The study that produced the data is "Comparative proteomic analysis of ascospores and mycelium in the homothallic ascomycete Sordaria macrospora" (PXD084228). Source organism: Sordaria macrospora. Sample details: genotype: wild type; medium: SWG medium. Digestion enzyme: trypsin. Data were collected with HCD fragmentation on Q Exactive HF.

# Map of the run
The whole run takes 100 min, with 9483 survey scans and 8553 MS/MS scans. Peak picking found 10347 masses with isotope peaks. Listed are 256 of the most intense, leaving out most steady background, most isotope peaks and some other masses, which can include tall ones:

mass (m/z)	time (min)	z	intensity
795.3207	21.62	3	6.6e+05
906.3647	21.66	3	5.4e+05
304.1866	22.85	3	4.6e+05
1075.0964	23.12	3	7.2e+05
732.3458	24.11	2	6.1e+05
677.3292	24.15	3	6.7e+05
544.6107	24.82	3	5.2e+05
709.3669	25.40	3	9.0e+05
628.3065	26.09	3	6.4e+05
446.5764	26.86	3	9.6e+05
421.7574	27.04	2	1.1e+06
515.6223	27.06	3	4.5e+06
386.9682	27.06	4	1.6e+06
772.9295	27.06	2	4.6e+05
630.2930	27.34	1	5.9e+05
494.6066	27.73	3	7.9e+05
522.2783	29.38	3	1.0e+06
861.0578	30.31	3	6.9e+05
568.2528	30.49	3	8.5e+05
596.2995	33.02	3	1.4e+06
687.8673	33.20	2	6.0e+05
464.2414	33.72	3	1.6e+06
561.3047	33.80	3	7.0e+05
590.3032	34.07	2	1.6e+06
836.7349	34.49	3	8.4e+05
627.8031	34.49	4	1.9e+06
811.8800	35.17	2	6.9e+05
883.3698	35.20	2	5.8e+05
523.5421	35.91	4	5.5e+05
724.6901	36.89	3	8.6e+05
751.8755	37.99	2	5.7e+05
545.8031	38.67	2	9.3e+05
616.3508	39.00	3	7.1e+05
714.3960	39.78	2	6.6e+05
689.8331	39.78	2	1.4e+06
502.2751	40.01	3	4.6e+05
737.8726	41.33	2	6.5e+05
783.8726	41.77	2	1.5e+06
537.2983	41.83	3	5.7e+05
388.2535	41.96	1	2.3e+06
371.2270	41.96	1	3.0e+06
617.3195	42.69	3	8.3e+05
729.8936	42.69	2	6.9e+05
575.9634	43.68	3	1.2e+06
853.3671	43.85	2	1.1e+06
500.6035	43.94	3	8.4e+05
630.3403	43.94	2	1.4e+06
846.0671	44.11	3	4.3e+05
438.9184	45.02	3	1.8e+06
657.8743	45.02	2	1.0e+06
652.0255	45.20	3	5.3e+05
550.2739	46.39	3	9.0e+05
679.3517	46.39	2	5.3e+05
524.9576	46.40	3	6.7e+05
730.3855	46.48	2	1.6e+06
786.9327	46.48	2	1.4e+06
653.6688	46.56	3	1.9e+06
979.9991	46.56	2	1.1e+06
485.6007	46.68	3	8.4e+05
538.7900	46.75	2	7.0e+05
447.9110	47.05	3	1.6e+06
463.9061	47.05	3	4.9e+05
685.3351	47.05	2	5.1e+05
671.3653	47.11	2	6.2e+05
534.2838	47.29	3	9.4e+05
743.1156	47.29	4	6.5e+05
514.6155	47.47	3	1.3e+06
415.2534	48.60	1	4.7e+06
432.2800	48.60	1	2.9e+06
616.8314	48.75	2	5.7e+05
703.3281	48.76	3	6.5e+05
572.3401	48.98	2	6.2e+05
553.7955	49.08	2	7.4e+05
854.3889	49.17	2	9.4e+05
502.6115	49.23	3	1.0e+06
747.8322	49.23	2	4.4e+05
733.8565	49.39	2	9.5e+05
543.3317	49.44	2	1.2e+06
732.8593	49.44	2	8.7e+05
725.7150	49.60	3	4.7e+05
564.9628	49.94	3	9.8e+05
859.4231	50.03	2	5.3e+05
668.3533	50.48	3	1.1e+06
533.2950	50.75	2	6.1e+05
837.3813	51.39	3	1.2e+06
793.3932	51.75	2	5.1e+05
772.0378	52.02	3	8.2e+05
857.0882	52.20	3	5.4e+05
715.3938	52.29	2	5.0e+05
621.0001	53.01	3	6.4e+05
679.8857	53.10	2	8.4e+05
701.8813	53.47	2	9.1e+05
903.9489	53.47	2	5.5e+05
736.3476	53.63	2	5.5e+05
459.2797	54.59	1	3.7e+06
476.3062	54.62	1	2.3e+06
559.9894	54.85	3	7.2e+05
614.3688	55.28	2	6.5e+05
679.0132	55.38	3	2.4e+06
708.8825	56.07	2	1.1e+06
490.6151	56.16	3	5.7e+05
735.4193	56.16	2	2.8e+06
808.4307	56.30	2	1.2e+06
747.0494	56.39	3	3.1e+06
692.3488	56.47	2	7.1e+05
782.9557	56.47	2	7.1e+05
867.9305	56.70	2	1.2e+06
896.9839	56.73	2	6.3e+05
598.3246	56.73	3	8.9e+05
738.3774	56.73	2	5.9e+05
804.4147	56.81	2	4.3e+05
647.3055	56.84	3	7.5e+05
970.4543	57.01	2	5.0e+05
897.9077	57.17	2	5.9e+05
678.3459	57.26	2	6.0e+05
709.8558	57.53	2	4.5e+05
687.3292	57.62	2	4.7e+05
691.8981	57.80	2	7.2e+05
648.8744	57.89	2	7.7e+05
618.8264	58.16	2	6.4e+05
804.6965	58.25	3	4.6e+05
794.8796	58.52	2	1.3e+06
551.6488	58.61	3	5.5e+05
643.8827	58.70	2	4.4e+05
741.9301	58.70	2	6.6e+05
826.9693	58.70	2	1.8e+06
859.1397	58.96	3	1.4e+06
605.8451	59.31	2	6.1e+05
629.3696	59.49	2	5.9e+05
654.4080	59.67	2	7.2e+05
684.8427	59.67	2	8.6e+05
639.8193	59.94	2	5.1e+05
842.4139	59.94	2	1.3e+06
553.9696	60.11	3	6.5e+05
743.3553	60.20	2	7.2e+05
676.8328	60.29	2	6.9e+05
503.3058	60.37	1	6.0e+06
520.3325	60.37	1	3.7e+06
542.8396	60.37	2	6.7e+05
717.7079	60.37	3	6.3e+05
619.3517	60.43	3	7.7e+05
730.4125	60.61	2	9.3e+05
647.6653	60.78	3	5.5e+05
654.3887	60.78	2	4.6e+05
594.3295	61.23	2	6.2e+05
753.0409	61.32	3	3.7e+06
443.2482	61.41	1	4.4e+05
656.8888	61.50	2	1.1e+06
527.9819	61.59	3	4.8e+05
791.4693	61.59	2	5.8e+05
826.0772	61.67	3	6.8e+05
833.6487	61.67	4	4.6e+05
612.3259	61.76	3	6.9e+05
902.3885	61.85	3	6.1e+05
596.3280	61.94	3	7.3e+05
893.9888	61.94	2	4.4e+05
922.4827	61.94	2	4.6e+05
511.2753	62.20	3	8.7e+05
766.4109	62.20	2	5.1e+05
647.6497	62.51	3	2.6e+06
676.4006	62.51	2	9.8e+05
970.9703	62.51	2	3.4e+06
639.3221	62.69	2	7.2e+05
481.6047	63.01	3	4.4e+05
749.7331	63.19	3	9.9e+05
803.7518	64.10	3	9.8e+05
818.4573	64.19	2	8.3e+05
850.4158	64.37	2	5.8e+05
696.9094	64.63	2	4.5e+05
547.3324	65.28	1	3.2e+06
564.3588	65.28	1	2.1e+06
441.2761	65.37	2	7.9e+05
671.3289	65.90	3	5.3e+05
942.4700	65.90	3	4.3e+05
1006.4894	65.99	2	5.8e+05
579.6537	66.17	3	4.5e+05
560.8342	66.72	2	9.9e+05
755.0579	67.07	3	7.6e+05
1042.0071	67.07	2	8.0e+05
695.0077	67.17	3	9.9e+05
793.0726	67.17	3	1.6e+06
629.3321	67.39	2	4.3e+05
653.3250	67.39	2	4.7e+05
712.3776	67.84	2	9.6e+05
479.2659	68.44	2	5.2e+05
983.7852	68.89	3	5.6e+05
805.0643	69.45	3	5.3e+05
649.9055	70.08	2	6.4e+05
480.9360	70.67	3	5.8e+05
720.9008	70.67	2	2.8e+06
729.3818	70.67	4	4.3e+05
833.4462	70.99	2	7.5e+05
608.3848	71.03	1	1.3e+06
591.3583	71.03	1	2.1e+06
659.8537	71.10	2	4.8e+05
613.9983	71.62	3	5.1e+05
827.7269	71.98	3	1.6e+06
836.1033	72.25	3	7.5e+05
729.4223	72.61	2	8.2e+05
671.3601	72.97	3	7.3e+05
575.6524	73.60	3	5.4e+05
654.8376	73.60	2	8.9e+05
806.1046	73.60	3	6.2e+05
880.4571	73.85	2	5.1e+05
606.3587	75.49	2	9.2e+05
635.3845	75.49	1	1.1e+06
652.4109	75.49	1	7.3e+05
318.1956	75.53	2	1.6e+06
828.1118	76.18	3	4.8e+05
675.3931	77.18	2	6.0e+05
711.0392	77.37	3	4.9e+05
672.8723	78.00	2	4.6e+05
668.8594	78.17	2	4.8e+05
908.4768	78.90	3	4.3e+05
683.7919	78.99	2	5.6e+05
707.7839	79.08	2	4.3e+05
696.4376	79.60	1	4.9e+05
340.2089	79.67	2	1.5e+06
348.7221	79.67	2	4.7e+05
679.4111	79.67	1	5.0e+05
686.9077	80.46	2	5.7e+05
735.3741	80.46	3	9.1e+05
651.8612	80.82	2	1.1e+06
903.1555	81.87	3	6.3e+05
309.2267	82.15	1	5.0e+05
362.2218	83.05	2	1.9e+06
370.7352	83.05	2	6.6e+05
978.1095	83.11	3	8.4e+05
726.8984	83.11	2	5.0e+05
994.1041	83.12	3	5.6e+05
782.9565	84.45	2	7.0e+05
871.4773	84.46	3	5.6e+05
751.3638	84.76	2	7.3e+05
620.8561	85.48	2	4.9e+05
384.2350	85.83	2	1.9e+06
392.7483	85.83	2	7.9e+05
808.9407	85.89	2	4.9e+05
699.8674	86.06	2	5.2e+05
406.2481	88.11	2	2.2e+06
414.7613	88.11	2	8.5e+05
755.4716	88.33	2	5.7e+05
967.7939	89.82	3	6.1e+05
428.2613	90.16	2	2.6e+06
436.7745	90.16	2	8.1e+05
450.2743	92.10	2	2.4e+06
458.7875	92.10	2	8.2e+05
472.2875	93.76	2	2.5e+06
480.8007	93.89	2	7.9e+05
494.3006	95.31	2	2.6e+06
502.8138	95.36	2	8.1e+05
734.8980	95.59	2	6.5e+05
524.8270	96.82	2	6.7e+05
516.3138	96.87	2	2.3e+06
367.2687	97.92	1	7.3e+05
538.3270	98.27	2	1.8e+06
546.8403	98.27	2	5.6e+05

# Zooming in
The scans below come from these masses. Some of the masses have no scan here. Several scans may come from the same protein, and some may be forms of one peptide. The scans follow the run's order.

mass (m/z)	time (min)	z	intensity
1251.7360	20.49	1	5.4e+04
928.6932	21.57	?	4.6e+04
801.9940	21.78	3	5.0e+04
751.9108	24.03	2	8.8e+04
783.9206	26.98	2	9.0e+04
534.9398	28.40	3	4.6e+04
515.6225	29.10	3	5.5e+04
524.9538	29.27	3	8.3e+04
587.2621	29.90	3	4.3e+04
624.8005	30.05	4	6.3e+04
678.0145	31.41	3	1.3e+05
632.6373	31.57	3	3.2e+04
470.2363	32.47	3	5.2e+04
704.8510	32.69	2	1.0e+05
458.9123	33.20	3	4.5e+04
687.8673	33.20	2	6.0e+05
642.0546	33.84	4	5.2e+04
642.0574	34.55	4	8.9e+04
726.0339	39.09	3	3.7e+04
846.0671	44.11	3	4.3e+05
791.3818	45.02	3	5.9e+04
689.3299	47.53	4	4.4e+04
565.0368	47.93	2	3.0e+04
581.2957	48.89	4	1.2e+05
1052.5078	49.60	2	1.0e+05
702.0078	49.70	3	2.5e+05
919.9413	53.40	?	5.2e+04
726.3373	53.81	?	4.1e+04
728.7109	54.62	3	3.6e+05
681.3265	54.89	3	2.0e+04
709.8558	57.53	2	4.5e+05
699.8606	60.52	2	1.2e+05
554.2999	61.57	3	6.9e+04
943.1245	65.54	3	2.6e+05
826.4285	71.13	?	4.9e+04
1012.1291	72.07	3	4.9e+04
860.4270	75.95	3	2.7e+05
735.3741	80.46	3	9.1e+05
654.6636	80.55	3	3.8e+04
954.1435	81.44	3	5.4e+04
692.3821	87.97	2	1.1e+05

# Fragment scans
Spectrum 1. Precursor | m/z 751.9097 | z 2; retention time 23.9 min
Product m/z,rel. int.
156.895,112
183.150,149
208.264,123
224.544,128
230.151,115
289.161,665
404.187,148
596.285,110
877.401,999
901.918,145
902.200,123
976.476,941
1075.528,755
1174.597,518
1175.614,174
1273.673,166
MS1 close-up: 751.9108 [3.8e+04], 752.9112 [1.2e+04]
Ranked matches:
1. KTVVVVGTVTDDNR (prob. 99%)
Annotated peaks: 230.15 = b2, 289.16 = y2, 404.19 = y3, 877.40 = y8, 976.48 = y9, 1075.53 = y10, 1174.60 = y11, 1273.67 = y12

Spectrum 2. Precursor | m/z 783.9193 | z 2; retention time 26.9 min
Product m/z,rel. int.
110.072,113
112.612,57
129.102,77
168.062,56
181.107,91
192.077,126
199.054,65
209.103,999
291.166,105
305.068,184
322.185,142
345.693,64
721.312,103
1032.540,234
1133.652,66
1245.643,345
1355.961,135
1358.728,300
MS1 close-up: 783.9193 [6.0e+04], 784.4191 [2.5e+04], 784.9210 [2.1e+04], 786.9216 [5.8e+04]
Ranked matches:
1. AHINVVVIGHVDSGK + a sodium ion in place of a proton (+21.982 Da) (site open) (prob. 40%)
Annotated peaks: 110.07 = immonium H, 129.10 = y1-H2O, 181.11 = a2, 209.10 = b2, 291.17 = y3, 322.19 = b3, 721.31 = y7, 1032.54 = y10, 1245.64 = y12, 1358.73 = y13

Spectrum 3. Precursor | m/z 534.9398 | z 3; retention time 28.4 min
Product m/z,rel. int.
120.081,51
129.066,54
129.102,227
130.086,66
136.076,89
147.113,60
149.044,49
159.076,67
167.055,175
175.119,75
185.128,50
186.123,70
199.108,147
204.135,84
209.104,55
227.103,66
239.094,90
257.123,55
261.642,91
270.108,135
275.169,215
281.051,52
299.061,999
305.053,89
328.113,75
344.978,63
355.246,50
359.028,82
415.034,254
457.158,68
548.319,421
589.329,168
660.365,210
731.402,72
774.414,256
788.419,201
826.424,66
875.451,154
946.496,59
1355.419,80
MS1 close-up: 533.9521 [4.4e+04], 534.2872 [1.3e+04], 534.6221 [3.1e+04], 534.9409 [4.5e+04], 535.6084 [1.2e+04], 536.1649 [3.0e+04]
Ranked matches:
1. ASELAGQASGAASNIAGK (prob. 99%)
Annotated peaks: 129.10 = y1-H2O, 130.09 = y1-NH3, 147.11 = y1, 159.08 = b2, 186.12 = y2-H2O, 204.14 = y2, 257.12 = int AGQ, 270.11 = b3-H2O, 275.17 = y3, 589.33 = y6, 660.37 = y7, 731.40 = y8, 788.42 = y9, 875.45 = y10, 946.50 = y11

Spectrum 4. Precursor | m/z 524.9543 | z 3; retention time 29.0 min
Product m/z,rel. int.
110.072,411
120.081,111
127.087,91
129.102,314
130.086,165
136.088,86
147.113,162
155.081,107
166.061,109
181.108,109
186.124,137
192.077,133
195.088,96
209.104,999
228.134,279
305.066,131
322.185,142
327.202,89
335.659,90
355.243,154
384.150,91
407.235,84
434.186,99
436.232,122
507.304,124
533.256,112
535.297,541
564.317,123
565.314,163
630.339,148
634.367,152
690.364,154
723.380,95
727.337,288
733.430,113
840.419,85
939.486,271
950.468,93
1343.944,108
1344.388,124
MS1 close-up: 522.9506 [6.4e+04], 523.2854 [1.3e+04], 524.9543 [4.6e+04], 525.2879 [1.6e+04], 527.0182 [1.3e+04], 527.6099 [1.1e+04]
Ranked matches:
1. AHINVVVIGHVDS(fo)GK (prob. 85%)
Annotated peaks: 110.07 = immonium H, 129.10 = y1-H2O, 130.09 = y1-NH3, 147.11 = y1, 181.11 = a2, 186.12 = y2-H2O, 195.09 = int GH, 209.10 = b2, 228.13 = int IN, 322.19 = b3, 327.20 = int INV, 335.66 = y6^2+, 434.19 = y4, 436.23 = b4, 507.30 = a5, 533.26 = y5, 535.30 = b5, 634.37 = b6, 727.34 = y7, 733.43 = b7, 840.42 = y8, 939.49 = y9

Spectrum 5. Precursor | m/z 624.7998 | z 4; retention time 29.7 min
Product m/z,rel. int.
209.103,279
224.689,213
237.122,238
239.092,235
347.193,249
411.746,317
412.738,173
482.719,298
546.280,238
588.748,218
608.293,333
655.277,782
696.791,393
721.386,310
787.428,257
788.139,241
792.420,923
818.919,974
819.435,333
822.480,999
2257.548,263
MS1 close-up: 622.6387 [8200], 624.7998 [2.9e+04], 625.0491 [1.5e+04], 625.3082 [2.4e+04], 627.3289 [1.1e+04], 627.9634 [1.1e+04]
Ranked matches:
1. HAVFHDQETEDTYTPLQHISK (prob. 60%)
Annotated peaks: 209.10 = b2, 411.75 = y7^2+, 482.72 = b8^2+, 655.28 = b11^2+, 696.79 = b12-H2O^2+, 822.48 = y7

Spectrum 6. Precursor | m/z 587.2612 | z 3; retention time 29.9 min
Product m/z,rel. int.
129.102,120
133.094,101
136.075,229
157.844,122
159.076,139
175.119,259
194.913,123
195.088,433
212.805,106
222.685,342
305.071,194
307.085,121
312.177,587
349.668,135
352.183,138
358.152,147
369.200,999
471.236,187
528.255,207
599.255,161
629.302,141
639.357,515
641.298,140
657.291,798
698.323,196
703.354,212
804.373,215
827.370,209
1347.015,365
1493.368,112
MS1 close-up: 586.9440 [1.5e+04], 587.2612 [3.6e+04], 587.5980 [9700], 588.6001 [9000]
Ranked matches:
1. HGYIGEFEEVDDH(cam)R (prob. 45%)
2. HGYIGEFEEVDD(cam)HR (prob. 15%)
3. HGYIGEFEEVD(cam)DHR (prob. 15%)
Annotated peaks for the first candidate: 136.08 = immonium Y, 175.12 = y1, 195.09 = b2, 349.67 = y5^2+, 358.15 = b3, 369.20 = y2, 471.24 = b4, 528.26 = b5, 599.26 = y4, 698.32 = y5, 804.37 = b7, 827.37 = y6

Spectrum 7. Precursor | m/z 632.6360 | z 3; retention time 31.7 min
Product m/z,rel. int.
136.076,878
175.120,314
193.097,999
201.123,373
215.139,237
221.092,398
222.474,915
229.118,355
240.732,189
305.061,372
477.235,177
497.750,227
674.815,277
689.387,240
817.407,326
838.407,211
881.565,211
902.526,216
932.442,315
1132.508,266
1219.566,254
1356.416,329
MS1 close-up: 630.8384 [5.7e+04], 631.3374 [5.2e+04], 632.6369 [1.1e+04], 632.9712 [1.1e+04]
Ranked matches:
1. GYVEVESSLDQEEQKR (prob. 90%)
Annotated peaks: 136.08 = immonium Y, 175.12 = y1, 193.10 = a2, 201.12 = int SL, 221.09 = b2, 229.12 = int VE, 674.82 = y11^2+, 817.41 = y6, 838.41 = y14^2+, 932.44 = y7

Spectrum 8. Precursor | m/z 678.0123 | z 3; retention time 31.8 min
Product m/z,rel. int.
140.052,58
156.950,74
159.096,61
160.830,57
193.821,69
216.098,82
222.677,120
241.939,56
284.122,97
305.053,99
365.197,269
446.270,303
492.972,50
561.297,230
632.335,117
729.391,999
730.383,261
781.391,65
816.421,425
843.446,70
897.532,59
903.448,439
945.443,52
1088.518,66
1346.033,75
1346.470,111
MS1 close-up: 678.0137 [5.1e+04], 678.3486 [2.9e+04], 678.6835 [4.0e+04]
Ranked matches:
1. LKDTASNLTNASSPADLASR (prob. 90%)
Annotated peaks: 216.10 = int TN, 284.12 = int PAD, 365.20 = y7^2+, 446.27 = y4, 561.30 = y5, 632.34 = y6, 729.39 = y7, 730.38 = b7, 816.42 = y8, 843.45 = b8, 903.45 = y9, 1088.52 = y11

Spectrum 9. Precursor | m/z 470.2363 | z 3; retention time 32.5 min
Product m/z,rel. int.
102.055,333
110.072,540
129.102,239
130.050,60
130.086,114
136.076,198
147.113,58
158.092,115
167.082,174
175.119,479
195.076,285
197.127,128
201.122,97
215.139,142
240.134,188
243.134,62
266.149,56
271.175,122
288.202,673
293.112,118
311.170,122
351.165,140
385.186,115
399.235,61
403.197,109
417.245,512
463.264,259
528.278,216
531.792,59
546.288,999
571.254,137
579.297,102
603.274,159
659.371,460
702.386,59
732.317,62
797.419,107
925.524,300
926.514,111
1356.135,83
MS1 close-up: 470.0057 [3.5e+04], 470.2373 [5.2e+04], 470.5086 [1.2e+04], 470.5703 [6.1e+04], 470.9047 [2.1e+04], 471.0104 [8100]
Ranked matches:
1. EKYEAELEEIR (prob. 99%)
Annotated peaks: 102.06 = a1, 136.08 = immonium Y, 158.09 = y1-NH3, 175.12 = y1, 215.14 = int EL-CO, 240.13 = b2-H2O, 243.13 = int EL, 271.18 = y2-NH3, 288.20 = y2, 293.11 = int YE, 399.24 = y3-H2O, 403.20 = b3-H2O, 417.25 = y3, 528.28 = y4-H2O, 546.29 = y4, 603.27 = b5-H2O, 659.37 = y5, 732.32 = b6-H2O

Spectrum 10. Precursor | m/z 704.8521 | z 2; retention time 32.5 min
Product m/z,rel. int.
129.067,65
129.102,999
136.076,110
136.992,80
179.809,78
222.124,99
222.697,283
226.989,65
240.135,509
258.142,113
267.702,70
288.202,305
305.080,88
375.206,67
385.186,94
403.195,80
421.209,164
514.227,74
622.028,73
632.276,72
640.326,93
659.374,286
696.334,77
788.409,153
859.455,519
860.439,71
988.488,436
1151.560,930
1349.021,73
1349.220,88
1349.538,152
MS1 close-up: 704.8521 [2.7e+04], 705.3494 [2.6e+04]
Ranked matches:
1. EKYEAELEEIR (prob. 99%)
Annotated peaks: 136.08 = immonium Y, 240.14 = b2-H2O, 258.14 = b2, 288.20 = y2, 403.20 = b3-H2O, 421.21 = b3, 640.33 = y10^2+, 659.37 = y5, 696.33 = precursor-NH3^2+, 788.41 = y6, 859.46 = y7, 988.49 = y8, 1151.56 = y9

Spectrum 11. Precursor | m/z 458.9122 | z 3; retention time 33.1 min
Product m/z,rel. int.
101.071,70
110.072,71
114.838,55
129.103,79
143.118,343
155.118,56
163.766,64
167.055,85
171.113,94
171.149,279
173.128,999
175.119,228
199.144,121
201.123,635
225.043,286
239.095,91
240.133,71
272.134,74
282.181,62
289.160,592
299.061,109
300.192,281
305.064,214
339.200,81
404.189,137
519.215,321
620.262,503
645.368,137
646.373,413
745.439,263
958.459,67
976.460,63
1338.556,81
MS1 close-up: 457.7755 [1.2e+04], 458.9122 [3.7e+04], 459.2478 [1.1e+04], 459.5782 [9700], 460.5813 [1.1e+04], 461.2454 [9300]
Compared with scan 1, the neutral mass is about 128.09 Da lighter. Shared peaks include scan 1's y2, y3 and y9.
Ranked matches:
1. TVVVVGTVTDDNR (prob. 99%)
Annotated peaks: 171.15 = int VV-CO, 173.13 = a2, 175.12 = y1, 199.14 = int VV, 201.12 = b2, 272.13 = y2-NH3, 282.18 = b3-H2O, 289.16 = y2, 300.19 = b3, 404.19 = y3, 519.22 = y4, 620.26 = y5, 958.46 = y9-H2O, 976.46 = y9

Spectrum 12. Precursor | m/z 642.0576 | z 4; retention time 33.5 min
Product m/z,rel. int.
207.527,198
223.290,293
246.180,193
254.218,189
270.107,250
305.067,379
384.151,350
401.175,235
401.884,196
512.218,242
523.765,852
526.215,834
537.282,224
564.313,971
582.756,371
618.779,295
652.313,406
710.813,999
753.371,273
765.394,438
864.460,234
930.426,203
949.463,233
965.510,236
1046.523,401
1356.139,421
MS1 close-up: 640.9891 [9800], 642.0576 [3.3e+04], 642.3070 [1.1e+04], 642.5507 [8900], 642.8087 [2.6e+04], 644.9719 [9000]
Ranked matches:
1. SVEM(ox)HH(cam)EQLAQGVPGDNVGFNVK (prob. 10%)
2. SVEM(ox)H(cam)HEQLAQGVPGDNVGFNVK (prob. 10%)
3. SVEM(ox)HHE(cam)QLAQGVPGDNVGFNVK (prob. 5%)
4. SVE(cam)M(ox)HHEQLAQGVPGDNVGFNVK (prob. 5%)
Annotated peaks for the first candidate: 246.18 = y2, 270.11 = int PGD, 384.15 = int PGDN, 523.77 = y10^2+, 526.22 = b8^2+, 564.31 = y5, 582.76 = b9^2+, 710.81 = b12^2+, 949.46 = y9, 1046.52 = y10

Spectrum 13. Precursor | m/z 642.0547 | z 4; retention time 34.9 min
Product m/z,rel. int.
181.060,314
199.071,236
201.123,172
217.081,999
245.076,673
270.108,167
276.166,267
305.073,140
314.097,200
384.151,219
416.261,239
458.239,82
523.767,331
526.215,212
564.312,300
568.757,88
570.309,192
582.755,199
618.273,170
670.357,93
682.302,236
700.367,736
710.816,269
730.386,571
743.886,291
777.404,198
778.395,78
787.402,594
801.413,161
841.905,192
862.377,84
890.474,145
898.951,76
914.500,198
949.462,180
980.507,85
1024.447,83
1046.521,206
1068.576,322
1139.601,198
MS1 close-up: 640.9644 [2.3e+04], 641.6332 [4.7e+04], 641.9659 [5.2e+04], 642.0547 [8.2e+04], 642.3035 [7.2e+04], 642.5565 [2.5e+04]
Ranked matches:
1. SVEM(ox)HH(cam)EQLAQGVPGDNVGFNVK (prob. 15%)
2. SVEM(ox)H(cam)HEQLAQGVPGDNVGFNVK (prob. 15%)
3. SVEM(ox)HHE(cam)QLAQGVPGDNVGFNVK (prob. 5%)
4. SVE(cam)M(ox)HHEQLAQGVPGDNVGFNVK (prob. 5%)
Annotated peaks for the first candidate: 270.11 = int PGD, 384.15 = int PGDN, 523.77 = y10^2+, 526.22 = b8^2+, 564.31 = y5, 582.76 = b9^2+, 618.27 = b10^2+, 682.30 = b11^2+, 710.82 = b12^2+, 949.46 = y9, 1046.52 = y10

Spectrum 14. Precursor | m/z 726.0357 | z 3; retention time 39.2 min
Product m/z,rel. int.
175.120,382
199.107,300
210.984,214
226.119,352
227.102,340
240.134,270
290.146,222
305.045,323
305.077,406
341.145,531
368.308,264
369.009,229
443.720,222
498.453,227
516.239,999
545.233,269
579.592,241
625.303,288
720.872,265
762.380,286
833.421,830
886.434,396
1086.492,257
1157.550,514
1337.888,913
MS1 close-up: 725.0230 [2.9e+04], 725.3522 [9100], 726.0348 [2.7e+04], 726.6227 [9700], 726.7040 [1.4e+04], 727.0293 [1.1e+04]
Ranked matches:
1. IGPENPQALVAAEGNAKPEDR (prob. 90%)
Annotated peaks: 175.12 = y1, 199.11 = int PE-CO, 226.12 = int PQ, 227.10 = int PE, 290.15 = y2, 341.15 = int PEN, 443.72 = y8^2+, 516.24 = y4, 720.87 = y14^2+, 833.42 = y16^2+, 886.43 = y8, 1157.55 = y11

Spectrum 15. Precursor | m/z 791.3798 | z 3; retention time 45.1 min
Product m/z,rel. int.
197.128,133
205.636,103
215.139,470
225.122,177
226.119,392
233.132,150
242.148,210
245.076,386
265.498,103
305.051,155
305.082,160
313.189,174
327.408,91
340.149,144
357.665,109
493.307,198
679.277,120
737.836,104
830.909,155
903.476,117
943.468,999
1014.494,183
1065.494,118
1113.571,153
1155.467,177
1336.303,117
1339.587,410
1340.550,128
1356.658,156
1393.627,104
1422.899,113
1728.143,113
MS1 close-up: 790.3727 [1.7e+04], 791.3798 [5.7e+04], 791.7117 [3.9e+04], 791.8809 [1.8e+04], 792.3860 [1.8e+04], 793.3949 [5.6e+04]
Ranked matches:
1. EIDEPGAGSGHDASTGGLLDAFKK (prob. 60%)
Annotated peaks: 215.14 = a2, 225.12 = b2-H2O, 226.12 = int PGA, 340.15 = b3-H2O, 493.31 = y4, 830.91 = y17^2+, 943.47 = y20^2+, 1065.49 = y22^2+

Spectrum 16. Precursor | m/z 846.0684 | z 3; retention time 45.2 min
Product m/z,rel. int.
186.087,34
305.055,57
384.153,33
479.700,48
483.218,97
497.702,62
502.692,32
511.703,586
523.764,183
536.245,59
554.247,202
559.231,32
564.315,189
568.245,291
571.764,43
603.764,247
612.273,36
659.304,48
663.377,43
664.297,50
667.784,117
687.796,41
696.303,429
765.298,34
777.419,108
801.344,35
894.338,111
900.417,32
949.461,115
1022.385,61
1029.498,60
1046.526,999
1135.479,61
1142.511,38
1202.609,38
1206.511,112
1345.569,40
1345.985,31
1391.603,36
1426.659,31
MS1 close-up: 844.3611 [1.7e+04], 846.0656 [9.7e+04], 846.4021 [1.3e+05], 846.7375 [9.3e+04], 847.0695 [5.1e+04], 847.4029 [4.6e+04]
Ranked matches:
1. (fo)-SVEM(ox)HHEQLAQGVPGDNVGFNVK (prob. 75%)
2. S(fo)VEM(ox)HHEQLAQGVPGDNVGFNVK (prob. 10%)
Annotated peaks for the first candidate: 186.09 = int QG, 384.15 = int PGDN, 483.22 = int PGDNV, 502.69 = b8-H2O^2+, 511.70 = b8^2+, 523.76 = y10^2+, 559.23 = b9-H2O^2+, 564.32 = y5, 568.25 = b9^2+, 603.76 = b10^2+, 663.38 = y6, 667.78 = b11^2+, 687.80 = b12-NH3^2+, 696.30 = b12^2+, 765.30 = b6, 777.42 = y7, 894.34 = b7, 949.46 = y9, 1022.39 = b8, 1029.50 = y10-NH3, 1046.53 = y10, 1135.48 = b9, 1142.51 = b10-CH4SO, 1202.61 = y12, 1206.51 = b10, 1391.60 = b12, 1426.66 = b13-CH4SO

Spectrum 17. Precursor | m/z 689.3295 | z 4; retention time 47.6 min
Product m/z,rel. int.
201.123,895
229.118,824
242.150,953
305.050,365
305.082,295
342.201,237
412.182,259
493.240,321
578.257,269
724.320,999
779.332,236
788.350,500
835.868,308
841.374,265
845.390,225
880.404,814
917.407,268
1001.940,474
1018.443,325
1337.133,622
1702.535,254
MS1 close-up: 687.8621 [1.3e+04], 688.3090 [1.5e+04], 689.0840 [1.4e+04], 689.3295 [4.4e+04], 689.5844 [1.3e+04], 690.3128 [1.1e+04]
Ranked matches: unknown

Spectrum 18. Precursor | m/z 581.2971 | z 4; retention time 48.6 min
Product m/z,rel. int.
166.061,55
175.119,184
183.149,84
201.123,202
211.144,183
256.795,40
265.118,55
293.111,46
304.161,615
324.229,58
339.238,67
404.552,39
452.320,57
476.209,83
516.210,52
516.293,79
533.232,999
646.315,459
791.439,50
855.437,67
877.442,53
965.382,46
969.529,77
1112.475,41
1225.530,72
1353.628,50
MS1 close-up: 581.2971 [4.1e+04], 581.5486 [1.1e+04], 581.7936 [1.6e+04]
Ranked matches:
1. YEKGENDEFLKPIIIGGDER (prob. 99%)
Annotated peaks: 175.12 = y1, 183.15 = int PI-CO, 211.14 = int PI, 265.12 = a2, 293.11 = b2, 304.16 = y2, 324.23 = int PII, 339.24 = int LKP, 452.32 = int LKPI, 476.21 = y4, 516.21 = y5-NH3, 533.23 = y5, 646.32 = y6, 965.38 = b8, 969.53 = y9, 1225.53 = b10, 1353.63 = b11

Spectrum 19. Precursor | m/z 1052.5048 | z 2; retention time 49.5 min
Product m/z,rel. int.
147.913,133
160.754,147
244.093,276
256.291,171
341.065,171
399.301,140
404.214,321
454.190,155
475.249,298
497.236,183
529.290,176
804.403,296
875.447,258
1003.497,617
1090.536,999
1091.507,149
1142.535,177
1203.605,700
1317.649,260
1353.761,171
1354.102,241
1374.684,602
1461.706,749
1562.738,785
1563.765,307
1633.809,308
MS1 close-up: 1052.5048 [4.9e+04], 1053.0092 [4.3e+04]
Ranked matches:
1. GAVNEATSGNLSGAASELAGEAK (prob. 99%)
Annotated peaks: 244.09 = int NE, 404.21 = y4, 454.19 = b5-NH3, 475.25 = y5, 804.40 = y8, 875.45 = y9, 1003.50 = y11, 1090.54 = y12, 1203.61 = y13, 1317.65 = y14, 1374.68 = y15, 1461.71 = y16, 1562.74 = y17, 1633.81 = y18

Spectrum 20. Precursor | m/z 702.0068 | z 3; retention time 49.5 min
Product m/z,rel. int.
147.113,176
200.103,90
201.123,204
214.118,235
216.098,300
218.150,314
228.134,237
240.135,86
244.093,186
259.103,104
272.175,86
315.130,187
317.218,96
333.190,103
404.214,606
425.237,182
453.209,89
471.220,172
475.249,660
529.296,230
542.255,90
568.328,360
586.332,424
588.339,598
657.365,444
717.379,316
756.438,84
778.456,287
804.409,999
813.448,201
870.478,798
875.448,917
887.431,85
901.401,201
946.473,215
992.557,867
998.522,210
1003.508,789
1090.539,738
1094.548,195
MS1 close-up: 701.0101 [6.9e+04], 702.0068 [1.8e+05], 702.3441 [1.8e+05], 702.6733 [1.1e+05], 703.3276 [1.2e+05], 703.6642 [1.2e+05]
The same neutral mass as scan 19, at another charge and at about the same time. The peaks in common include scan 19's y4, y5, y8, y9, y11 and y12.
Ranked matches:
1. GAVNEATSGNLSGAASELAGEAK (prob. 99%)
Annotated peaks: 147.11 = y1, 200.10 = int GAA, 201.12 = y2-NH3, 214.12 = int VN, 216.10 = int SGA, 218.15 = y2, 228.13 = b3, 244.09 = int NE, 259.10 = int SGN, 315.13 = int NEA, 404.21 = y4, 453.21 = b5-H2O, 471.22 = b5, 475.25 = y5, 542.26 = b6, 588.34 = y6, 717.38 = y7, 804.41 = y8, 875.45 = y9, 901.40 = b10, 946.47 = y10, 1003.51 = y11, 1090.54 = y12

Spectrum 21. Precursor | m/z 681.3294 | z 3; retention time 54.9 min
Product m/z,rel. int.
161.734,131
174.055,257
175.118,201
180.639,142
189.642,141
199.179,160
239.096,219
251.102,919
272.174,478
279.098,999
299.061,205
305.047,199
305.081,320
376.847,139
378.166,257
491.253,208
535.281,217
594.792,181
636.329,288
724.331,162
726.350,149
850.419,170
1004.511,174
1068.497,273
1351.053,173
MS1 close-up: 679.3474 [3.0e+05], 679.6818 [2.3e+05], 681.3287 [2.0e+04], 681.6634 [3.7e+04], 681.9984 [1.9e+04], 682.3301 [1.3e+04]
Ranked matches:
1. DYVILGGGQAAM(ox)DVTTTSAR (prob. 90%)
Annotated peaks: 175.12 = y1, 251.10 = a2, 279.10 = b2, 378.17 = b3, 491.25 = b4, 535.28 = y5, 636.33 = y6, 850.42 = y8, 1068.50 = y10

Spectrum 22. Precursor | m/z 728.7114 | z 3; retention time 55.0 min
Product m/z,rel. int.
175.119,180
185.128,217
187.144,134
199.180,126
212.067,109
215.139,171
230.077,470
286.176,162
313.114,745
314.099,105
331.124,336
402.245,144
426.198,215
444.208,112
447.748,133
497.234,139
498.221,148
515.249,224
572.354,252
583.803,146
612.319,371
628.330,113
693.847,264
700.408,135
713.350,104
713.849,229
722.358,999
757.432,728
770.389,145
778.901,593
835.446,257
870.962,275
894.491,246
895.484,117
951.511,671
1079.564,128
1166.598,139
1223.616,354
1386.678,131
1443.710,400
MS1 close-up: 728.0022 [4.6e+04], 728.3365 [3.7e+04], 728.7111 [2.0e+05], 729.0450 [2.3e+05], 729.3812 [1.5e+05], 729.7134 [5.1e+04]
Ranked matches:
1. NDTLALIGYGSQGHGQGLNLR (prob. 99%)
Annotated peaks: 175.12 = y1, 185.13 = int LA, 187.14 = int TL-CO, 212.07 = b2-H2O, 215.14 = int TL, 230.08 = b2, 286.18 = int TLA, 313.11 = b3-H2O, 314.10 = b3-NH3, 331.12 = b3, 402.25 = y3, 426.20 = b4-H2O, 444.21 = b4, 447.75 = y8^2+, 497.23 = b5-H2O, 498.22 = b5-NH3, 515.25 = b5, 572.35 = y5, 583.80 = y11^2+, 612.32 = y12^2+, 628.33 = b6, 693.85 = y13^2+, 700.41 = y6, 713.35 = y14-H2O^2+, 713.85 = y14-NH3^2+, 722.36 = y14^2+, 757.43 = y7, 770.39 = y15-NH3^2+, 778.90 = y15^2+, 835.45 = y16^2+, 870.96 = y17^2+, 894.49 = y8, 951.51 = y9, 1079.56 = y10, 1166.60 = y11, 1223.62 = y12, 1386.68 = y13, 1443.71 = y14

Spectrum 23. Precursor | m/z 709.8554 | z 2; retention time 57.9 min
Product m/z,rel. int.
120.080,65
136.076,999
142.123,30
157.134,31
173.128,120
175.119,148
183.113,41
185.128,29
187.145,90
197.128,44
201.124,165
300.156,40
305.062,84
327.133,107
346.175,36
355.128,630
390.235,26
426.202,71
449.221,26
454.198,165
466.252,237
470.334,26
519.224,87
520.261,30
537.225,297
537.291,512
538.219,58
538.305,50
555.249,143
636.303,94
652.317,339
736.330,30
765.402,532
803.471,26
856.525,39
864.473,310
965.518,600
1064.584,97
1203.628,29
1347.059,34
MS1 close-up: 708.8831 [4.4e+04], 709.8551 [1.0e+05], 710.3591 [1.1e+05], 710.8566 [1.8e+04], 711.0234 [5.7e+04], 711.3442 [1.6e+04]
Ranked matches:
1. (fo)-YYVTVIDAPGHR (prob. 90%)
Annotated peaks: 136.08 = immonium Y, 173.13 = int VT-CO, 175.12 = y1, 183.11 = int VT-H2O, 201.12 = int VT, 300.16 = int IDA, 327.13 = a2, 355.13 = b2, 426.20 = a3, 449.22 = y4-NH3, 454.20 = b3, 466.25 = y4, 520.26 = y5-NH3, 537.29 = y5, 555.25 = b4, 636.30 = b5-H2O, 652.32 = y6, 765.40 = y7, 864.47 = y8, 965.52 = y9, 1064.58 = y10

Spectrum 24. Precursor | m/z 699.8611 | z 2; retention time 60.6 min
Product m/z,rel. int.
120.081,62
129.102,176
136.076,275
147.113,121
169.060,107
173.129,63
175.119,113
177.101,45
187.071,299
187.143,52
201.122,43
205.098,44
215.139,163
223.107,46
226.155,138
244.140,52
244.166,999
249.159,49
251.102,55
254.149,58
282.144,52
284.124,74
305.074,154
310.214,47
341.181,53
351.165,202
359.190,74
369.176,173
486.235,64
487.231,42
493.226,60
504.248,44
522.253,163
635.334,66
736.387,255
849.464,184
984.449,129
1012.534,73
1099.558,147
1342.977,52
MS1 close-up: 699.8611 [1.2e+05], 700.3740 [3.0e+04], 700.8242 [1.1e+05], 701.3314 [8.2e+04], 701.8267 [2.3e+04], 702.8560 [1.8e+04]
Ranked matches:
1. EGLSYITIYDPK (prob. 99%)
Annotated peaks: 129.10 = y1-H2O, 136.08 = immonium Y, 147.11 = y1, 169.06 = b2-H2O, 173.13 = int LS-CO, 187.07 = b2, 187.14 = int IT-CO, 201.12 = int LS, 215.14 = int IT, 223.11 = int SY-CO, 226.16 = y2-H2O, 244.17 = y2, 251.10 = int SY, 282.14 = b3-H2O, 341.18 = y3-H2O, 359.19 = y3, 369.18 = b4-H2O, 493.23 = int TIYD, 504.25 = y4-H2O, 522.25 = y4, 635.33 = y5, 736.39 = y6, 849.46 = y7, 1012.53 = y8, 1099.56 = y9

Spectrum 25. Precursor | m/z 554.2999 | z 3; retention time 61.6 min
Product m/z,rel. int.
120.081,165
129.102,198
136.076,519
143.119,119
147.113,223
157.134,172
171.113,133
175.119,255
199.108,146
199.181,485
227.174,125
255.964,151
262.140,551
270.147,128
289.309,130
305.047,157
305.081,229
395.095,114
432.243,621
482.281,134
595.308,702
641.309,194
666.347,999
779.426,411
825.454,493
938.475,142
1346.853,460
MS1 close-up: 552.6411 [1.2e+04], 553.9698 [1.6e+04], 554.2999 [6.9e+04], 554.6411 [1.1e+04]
Ranked matches: no reliable match

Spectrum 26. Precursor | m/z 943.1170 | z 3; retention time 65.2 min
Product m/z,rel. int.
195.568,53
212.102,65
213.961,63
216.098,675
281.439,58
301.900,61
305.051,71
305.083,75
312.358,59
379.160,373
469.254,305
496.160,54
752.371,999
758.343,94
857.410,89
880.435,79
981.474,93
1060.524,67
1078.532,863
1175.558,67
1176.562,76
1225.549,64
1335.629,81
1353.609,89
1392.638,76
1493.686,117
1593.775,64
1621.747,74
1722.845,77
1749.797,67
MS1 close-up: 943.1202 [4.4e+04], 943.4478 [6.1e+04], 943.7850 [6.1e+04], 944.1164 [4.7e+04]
Ranked matches:
1. TNYVATTAFHEVTGEQPTQPADFFR (prob. 99%)
Annotated peaks: 216.10 = b2, 379.16 = b3, 469.25 = y3, 752.37 = y6, 880.44 = y7, 981.47 = y8, 1060.52 = y9-H2O, 1078.53 = y9, 1175.56 = y21^2+, 1335.63 = y11, 1392.64 = y12, 1493.69 = y13, 1621.75 = b15, 1749.80 = b16

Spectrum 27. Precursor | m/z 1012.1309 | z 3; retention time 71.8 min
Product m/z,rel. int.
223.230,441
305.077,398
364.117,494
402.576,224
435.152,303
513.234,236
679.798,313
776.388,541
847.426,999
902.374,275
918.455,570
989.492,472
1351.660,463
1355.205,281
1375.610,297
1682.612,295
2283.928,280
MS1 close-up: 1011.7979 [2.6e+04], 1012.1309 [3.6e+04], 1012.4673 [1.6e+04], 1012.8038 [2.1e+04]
Ranked matches:
1. DTM(ox)APIGEAGAAADAAASAADEAAAASQGTAGAGK at M+1 (prob. 60%)
Annotated peaks: 364.12 = b3, 435.15 = b4, 776.39 = y9, 847.43 = y10, 918.46 = y11, 989.49 = y12

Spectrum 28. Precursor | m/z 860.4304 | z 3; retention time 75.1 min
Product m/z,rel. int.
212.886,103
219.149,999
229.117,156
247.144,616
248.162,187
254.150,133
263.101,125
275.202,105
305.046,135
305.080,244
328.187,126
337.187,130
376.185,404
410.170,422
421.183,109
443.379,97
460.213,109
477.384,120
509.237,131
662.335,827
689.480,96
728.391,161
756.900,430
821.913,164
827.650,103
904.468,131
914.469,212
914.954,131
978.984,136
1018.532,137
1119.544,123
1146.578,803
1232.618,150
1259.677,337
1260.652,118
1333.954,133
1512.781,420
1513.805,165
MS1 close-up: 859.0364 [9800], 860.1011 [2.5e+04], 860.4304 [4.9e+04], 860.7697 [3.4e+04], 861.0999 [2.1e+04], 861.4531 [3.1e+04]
Ranked matches: not identified

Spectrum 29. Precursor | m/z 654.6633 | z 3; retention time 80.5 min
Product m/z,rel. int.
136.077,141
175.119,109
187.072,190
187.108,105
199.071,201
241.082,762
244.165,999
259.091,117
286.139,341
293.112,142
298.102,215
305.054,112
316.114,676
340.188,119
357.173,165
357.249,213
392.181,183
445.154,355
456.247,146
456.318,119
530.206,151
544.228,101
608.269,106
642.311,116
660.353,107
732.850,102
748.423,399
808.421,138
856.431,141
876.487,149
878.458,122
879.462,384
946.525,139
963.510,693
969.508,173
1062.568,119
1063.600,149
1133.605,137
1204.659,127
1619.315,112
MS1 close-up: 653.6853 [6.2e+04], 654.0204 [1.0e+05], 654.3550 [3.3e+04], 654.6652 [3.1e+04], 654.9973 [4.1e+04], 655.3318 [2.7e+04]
Ranked matches:
1. (ac)-SEGEVDVAAVSQYEVLPK (prob. 99%)
Annotated peaks: 136.08 = immonium Y, 187.07 = int EG, 187.11 = int VS, 241.08 = b2-H2O, 244.17 = y2, 259.09 = b2, 286.14 = int GEV, 293.11 = int YE, 298.10 = b3-H2O, 316.11 = b3, 357.17 = int DVAA, 357.25 = y3, 392.18 = int YEV, 445.15 = b4, 456.32 = y4, 544.23 = b5, 748.42 = y6, 876.49 = y7, 963.51 = y8, 1062.57 = y9, 1133.61 = y10, 1204.66 = y11

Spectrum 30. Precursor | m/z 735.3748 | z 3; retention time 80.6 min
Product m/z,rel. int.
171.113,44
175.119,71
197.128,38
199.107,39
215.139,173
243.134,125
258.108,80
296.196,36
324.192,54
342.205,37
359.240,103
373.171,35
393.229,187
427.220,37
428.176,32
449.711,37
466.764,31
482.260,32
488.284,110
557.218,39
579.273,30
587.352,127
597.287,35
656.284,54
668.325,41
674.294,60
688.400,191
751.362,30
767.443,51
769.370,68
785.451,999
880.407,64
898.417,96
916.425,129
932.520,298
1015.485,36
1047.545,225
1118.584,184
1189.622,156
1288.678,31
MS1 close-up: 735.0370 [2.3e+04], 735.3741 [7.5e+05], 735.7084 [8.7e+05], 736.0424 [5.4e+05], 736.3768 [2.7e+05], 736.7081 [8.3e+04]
Ranked matches: unknown

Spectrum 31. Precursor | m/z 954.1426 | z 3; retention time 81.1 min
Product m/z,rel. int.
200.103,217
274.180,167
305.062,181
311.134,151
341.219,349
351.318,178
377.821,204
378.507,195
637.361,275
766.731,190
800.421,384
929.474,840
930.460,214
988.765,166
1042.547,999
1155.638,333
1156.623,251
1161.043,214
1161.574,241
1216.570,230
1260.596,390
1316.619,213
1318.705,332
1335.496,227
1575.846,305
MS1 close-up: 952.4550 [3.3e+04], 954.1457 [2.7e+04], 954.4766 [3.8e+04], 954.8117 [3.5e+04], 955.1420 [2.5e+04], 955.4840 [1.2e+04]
Ranked matches:
1. VLQAQADIDDSEKEYLLEYYSLVR (prob. 90%)
Annotated peaks: 200.10 = int QA, 341.22 = b3, 637.36 = y5, 800.42 = y6, 929.47 = y7, 1042.55 = y8, 1155.64 = y9, 1161.04 = y19^2+, 1216.57 = y20-NH3^2+, 1260.60 = y21^2+, 1318.71 = y10, 1575.85 = y12

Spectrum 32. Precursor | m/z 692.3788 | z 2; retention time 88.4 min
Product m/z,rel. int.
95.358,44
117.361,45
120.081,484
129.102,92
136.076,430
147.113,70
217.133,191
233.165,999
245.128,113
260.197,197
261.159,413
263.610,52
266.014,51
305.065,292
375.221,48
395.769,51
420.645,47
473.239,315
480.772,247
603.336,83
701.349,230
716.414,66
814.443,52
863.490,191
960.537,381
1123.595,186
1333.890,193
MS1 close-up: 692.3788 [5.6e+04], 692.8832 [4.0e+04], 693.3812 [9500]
Ranked matches:
1. FIYPFLDIDLK (prob. 99%)
Annotated peaks: 120.08 = immonium F, 129.10 = y1-H2O, 136.08 = immonium Y, 147.11 = y1, 217.13 = int PF-CO, 233.17 = a2, 245.13 = int PF, 260.20 = y2, 261.16 = b2, 375.22 = y3, 473.24 = int PFLD, 480.77 = y8^2+, 603.34 = y5, 701.35 = int PFLDID, 716.41 = y6, 863.49 = y7, 960.54 = y8, 1123.60 = y9

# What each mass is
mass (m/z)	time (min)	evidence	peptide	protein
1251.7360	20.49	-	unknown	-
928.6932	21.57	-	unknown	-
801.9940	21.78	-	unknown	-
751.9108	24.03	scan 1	KTVVVVGTVTDDNR	Large ribosomal subunit protein uL15/eL18 domain-containing protein (A0A8S8ZWQ9)
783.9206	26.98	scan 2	AHINVVVIGHVDSGK and a sodium ion in place of a proton (+21.982 Da), position not fixed by the fragments (only a guess)	TEF, if the peptide is right
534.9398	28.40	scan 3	ASELAGQASGAASNIAGK	LEA domain protein (A0A8S8ZK75)
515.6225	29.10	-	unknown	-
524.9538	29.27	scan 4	AHINVVVIGHVDS(fo)GK	TEF
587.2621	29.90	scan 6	HGYIGEFEEVDDH(cam)R (only a guess)	40S ribosomal protein S22 (A0A8S8ZTY7), if the peptide is right
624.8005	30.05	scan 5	HAVFHDQETEDTYTPLQHISK (uncertain)	Transketolase-like pyrimidine-binding domain-containing protein (A0A8S8ZP83), if the peptide is right
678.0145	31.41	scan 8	LKDTASNLTNASSPADLASR	LEA domain protein (A0A8S8ZK75)
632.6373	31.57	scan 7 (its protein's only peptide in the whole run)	GYVEVESSLDQEEQKR	Protein BCP1 (A0A8S9A6D5) (rests on one peptide)
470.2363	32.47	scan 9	EKYEAELEEIR	Ketol-acid reductoisomerase, mitochondrial (A0A8S8ZUD5)
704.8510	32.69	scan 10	EKYEAELEEIR	Ketol-acid reductoisomerase, mitochondrial (A0A8S8ZUD5)
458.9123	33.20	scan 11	TVVVVGTVTDDNR	Large ribosomal subunit protein uL15/eL18 domain-containing protein (A0A8S8ZWQ9)
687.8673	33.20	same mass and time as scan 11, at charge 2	TVVVVGTVTDDNR	Large ribosomal subunit protein uL15/eL18 domain-containing protein (A0A8S8ZWQ9)
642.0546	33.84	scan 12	SVEM(ox)HH(cam)EQLAQGVPGDNVGFNVK (only a guess)	TEF, if the peptide is right
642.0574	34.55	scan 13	SVEM(ox)HH(cam)EQLAQGVPGDNVGFNVK (only a guess)	TEF, if the peptide is right
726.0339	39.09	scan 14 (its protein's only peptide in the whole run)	IGPENPQALVAAEGNAKPEDR	Presequence protease, mitochondrial (A0A8S9A362) (rests on one peptide)
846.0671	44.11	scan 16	(fo)-SVEM(ox)HHEQLAQGVPGDNVGFNVK (site uncertain)	TEF
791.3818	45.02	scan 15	EIDEPGAGSGHDASTGGLLDAFKK (uncertain)	Glucose-6-phosphate isomerase (A0A8S9A3C7), if the peptide is right
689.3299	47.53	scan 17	unknown	-
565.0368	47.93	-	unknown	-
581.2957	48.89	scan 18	YEKGENDEFLKPIIIGGDER	2,3-bisphosphoglycerate-independent phosphoglycerate mutase (A0A8S9A4J1)
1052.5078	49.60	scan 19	GAVNEATSGNLSGAASELAGEAK	LEA domain protein (A0A8S8ZK75)
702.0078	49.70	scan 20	GAVNEATSGNLSGAASELAGEAK	LEA domain protein (A0A8S8ZK75)
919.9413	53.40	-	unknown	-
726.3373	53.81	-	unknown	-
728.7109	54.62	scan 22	NDTLALIGYGSQGHGQGLNLR	Ketol-acid reductoisomerase, mitochondrial (A0A8S8ZUD5)
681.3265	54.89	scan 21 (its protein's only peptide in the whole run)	DYVILGGGQAAM(ox)DVTTTSAR	TIF34 (rests on one peptide)
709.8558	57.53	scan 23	(fo)-YYVTVIDAPGHR	TEF
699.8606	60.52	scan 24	EGLSYITIYDPK	Probable endonuclease LCL3 (A0A8S9A2R0)
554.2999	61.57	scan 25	unknown	-
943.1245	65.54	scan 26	TNYVATTAFHEVTGEQPTQPADFFR	NmrA-like domain-containing protein (A0A8S8ZP32)
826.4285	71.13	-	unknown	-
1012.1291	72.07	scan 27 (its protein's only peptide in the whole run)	DTM(ox)APIGEAGAAADAAASAADEAAAASQGTAGAGK at M+1 (uncertain)	TIF35, if the peptide is right (rests on one peptide)
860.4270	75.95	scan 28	unknown	-
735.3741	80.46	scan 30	unknown	-
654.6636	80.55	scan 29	(ac)-SEGEVDVAAVSQYEVLPK	Small ribosomal subunit protein uS7 domain-containing protein (A0A8S8ZMV6)
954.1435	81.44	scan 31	VLQAQADIDDSEKEYLLEYYSLVR	NmrA-like domain-containing protein (A0A8S8ZP32)
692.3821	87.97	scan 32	FIYPFLDIDLK	Isocitrate dehydrogenase [NADP] (A0A8S8ZWI8)

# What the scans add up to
- Scans 1 and 11: 2 peptides of Large ribosomal subunit protein uL15/eL18 domain-containing protein (SMACR_06165, A0A8S8ZWQ9). These scans cover residues 25-38 of its 132 residues.
- Scans 3, 8, 19 and 20: 3 peptides of LEA domain protein (SMACR_05938, A0A8S8ZK75). These scans cover residues 71-90, 114-131 and 134-156 of its 304 residues.
- Scans 4, 16 and 23: 3 peptides of Elongation factor 1-alpha (TEF, Q09069). These scans cover residues 7-21, 86-97 and 290-312 of its 460 residues. Scans 2, 12 and 13 may belong here too.
- Scans 9, 10 and 22: 2 peptides of Ketol-acid reductoisomerase, mitochondrial (SMACR_03111, A0A8S8ZUD5). These scans cover residues 82-102 and 371-381 of its 401 residues.
- Scans 26 and 31: 2 peptides of NmrA-like domain-containing protein (SMACR_07352, A0A8S8ZP32). These scans cover residues 259-282 and 286-310 of its 326 residues.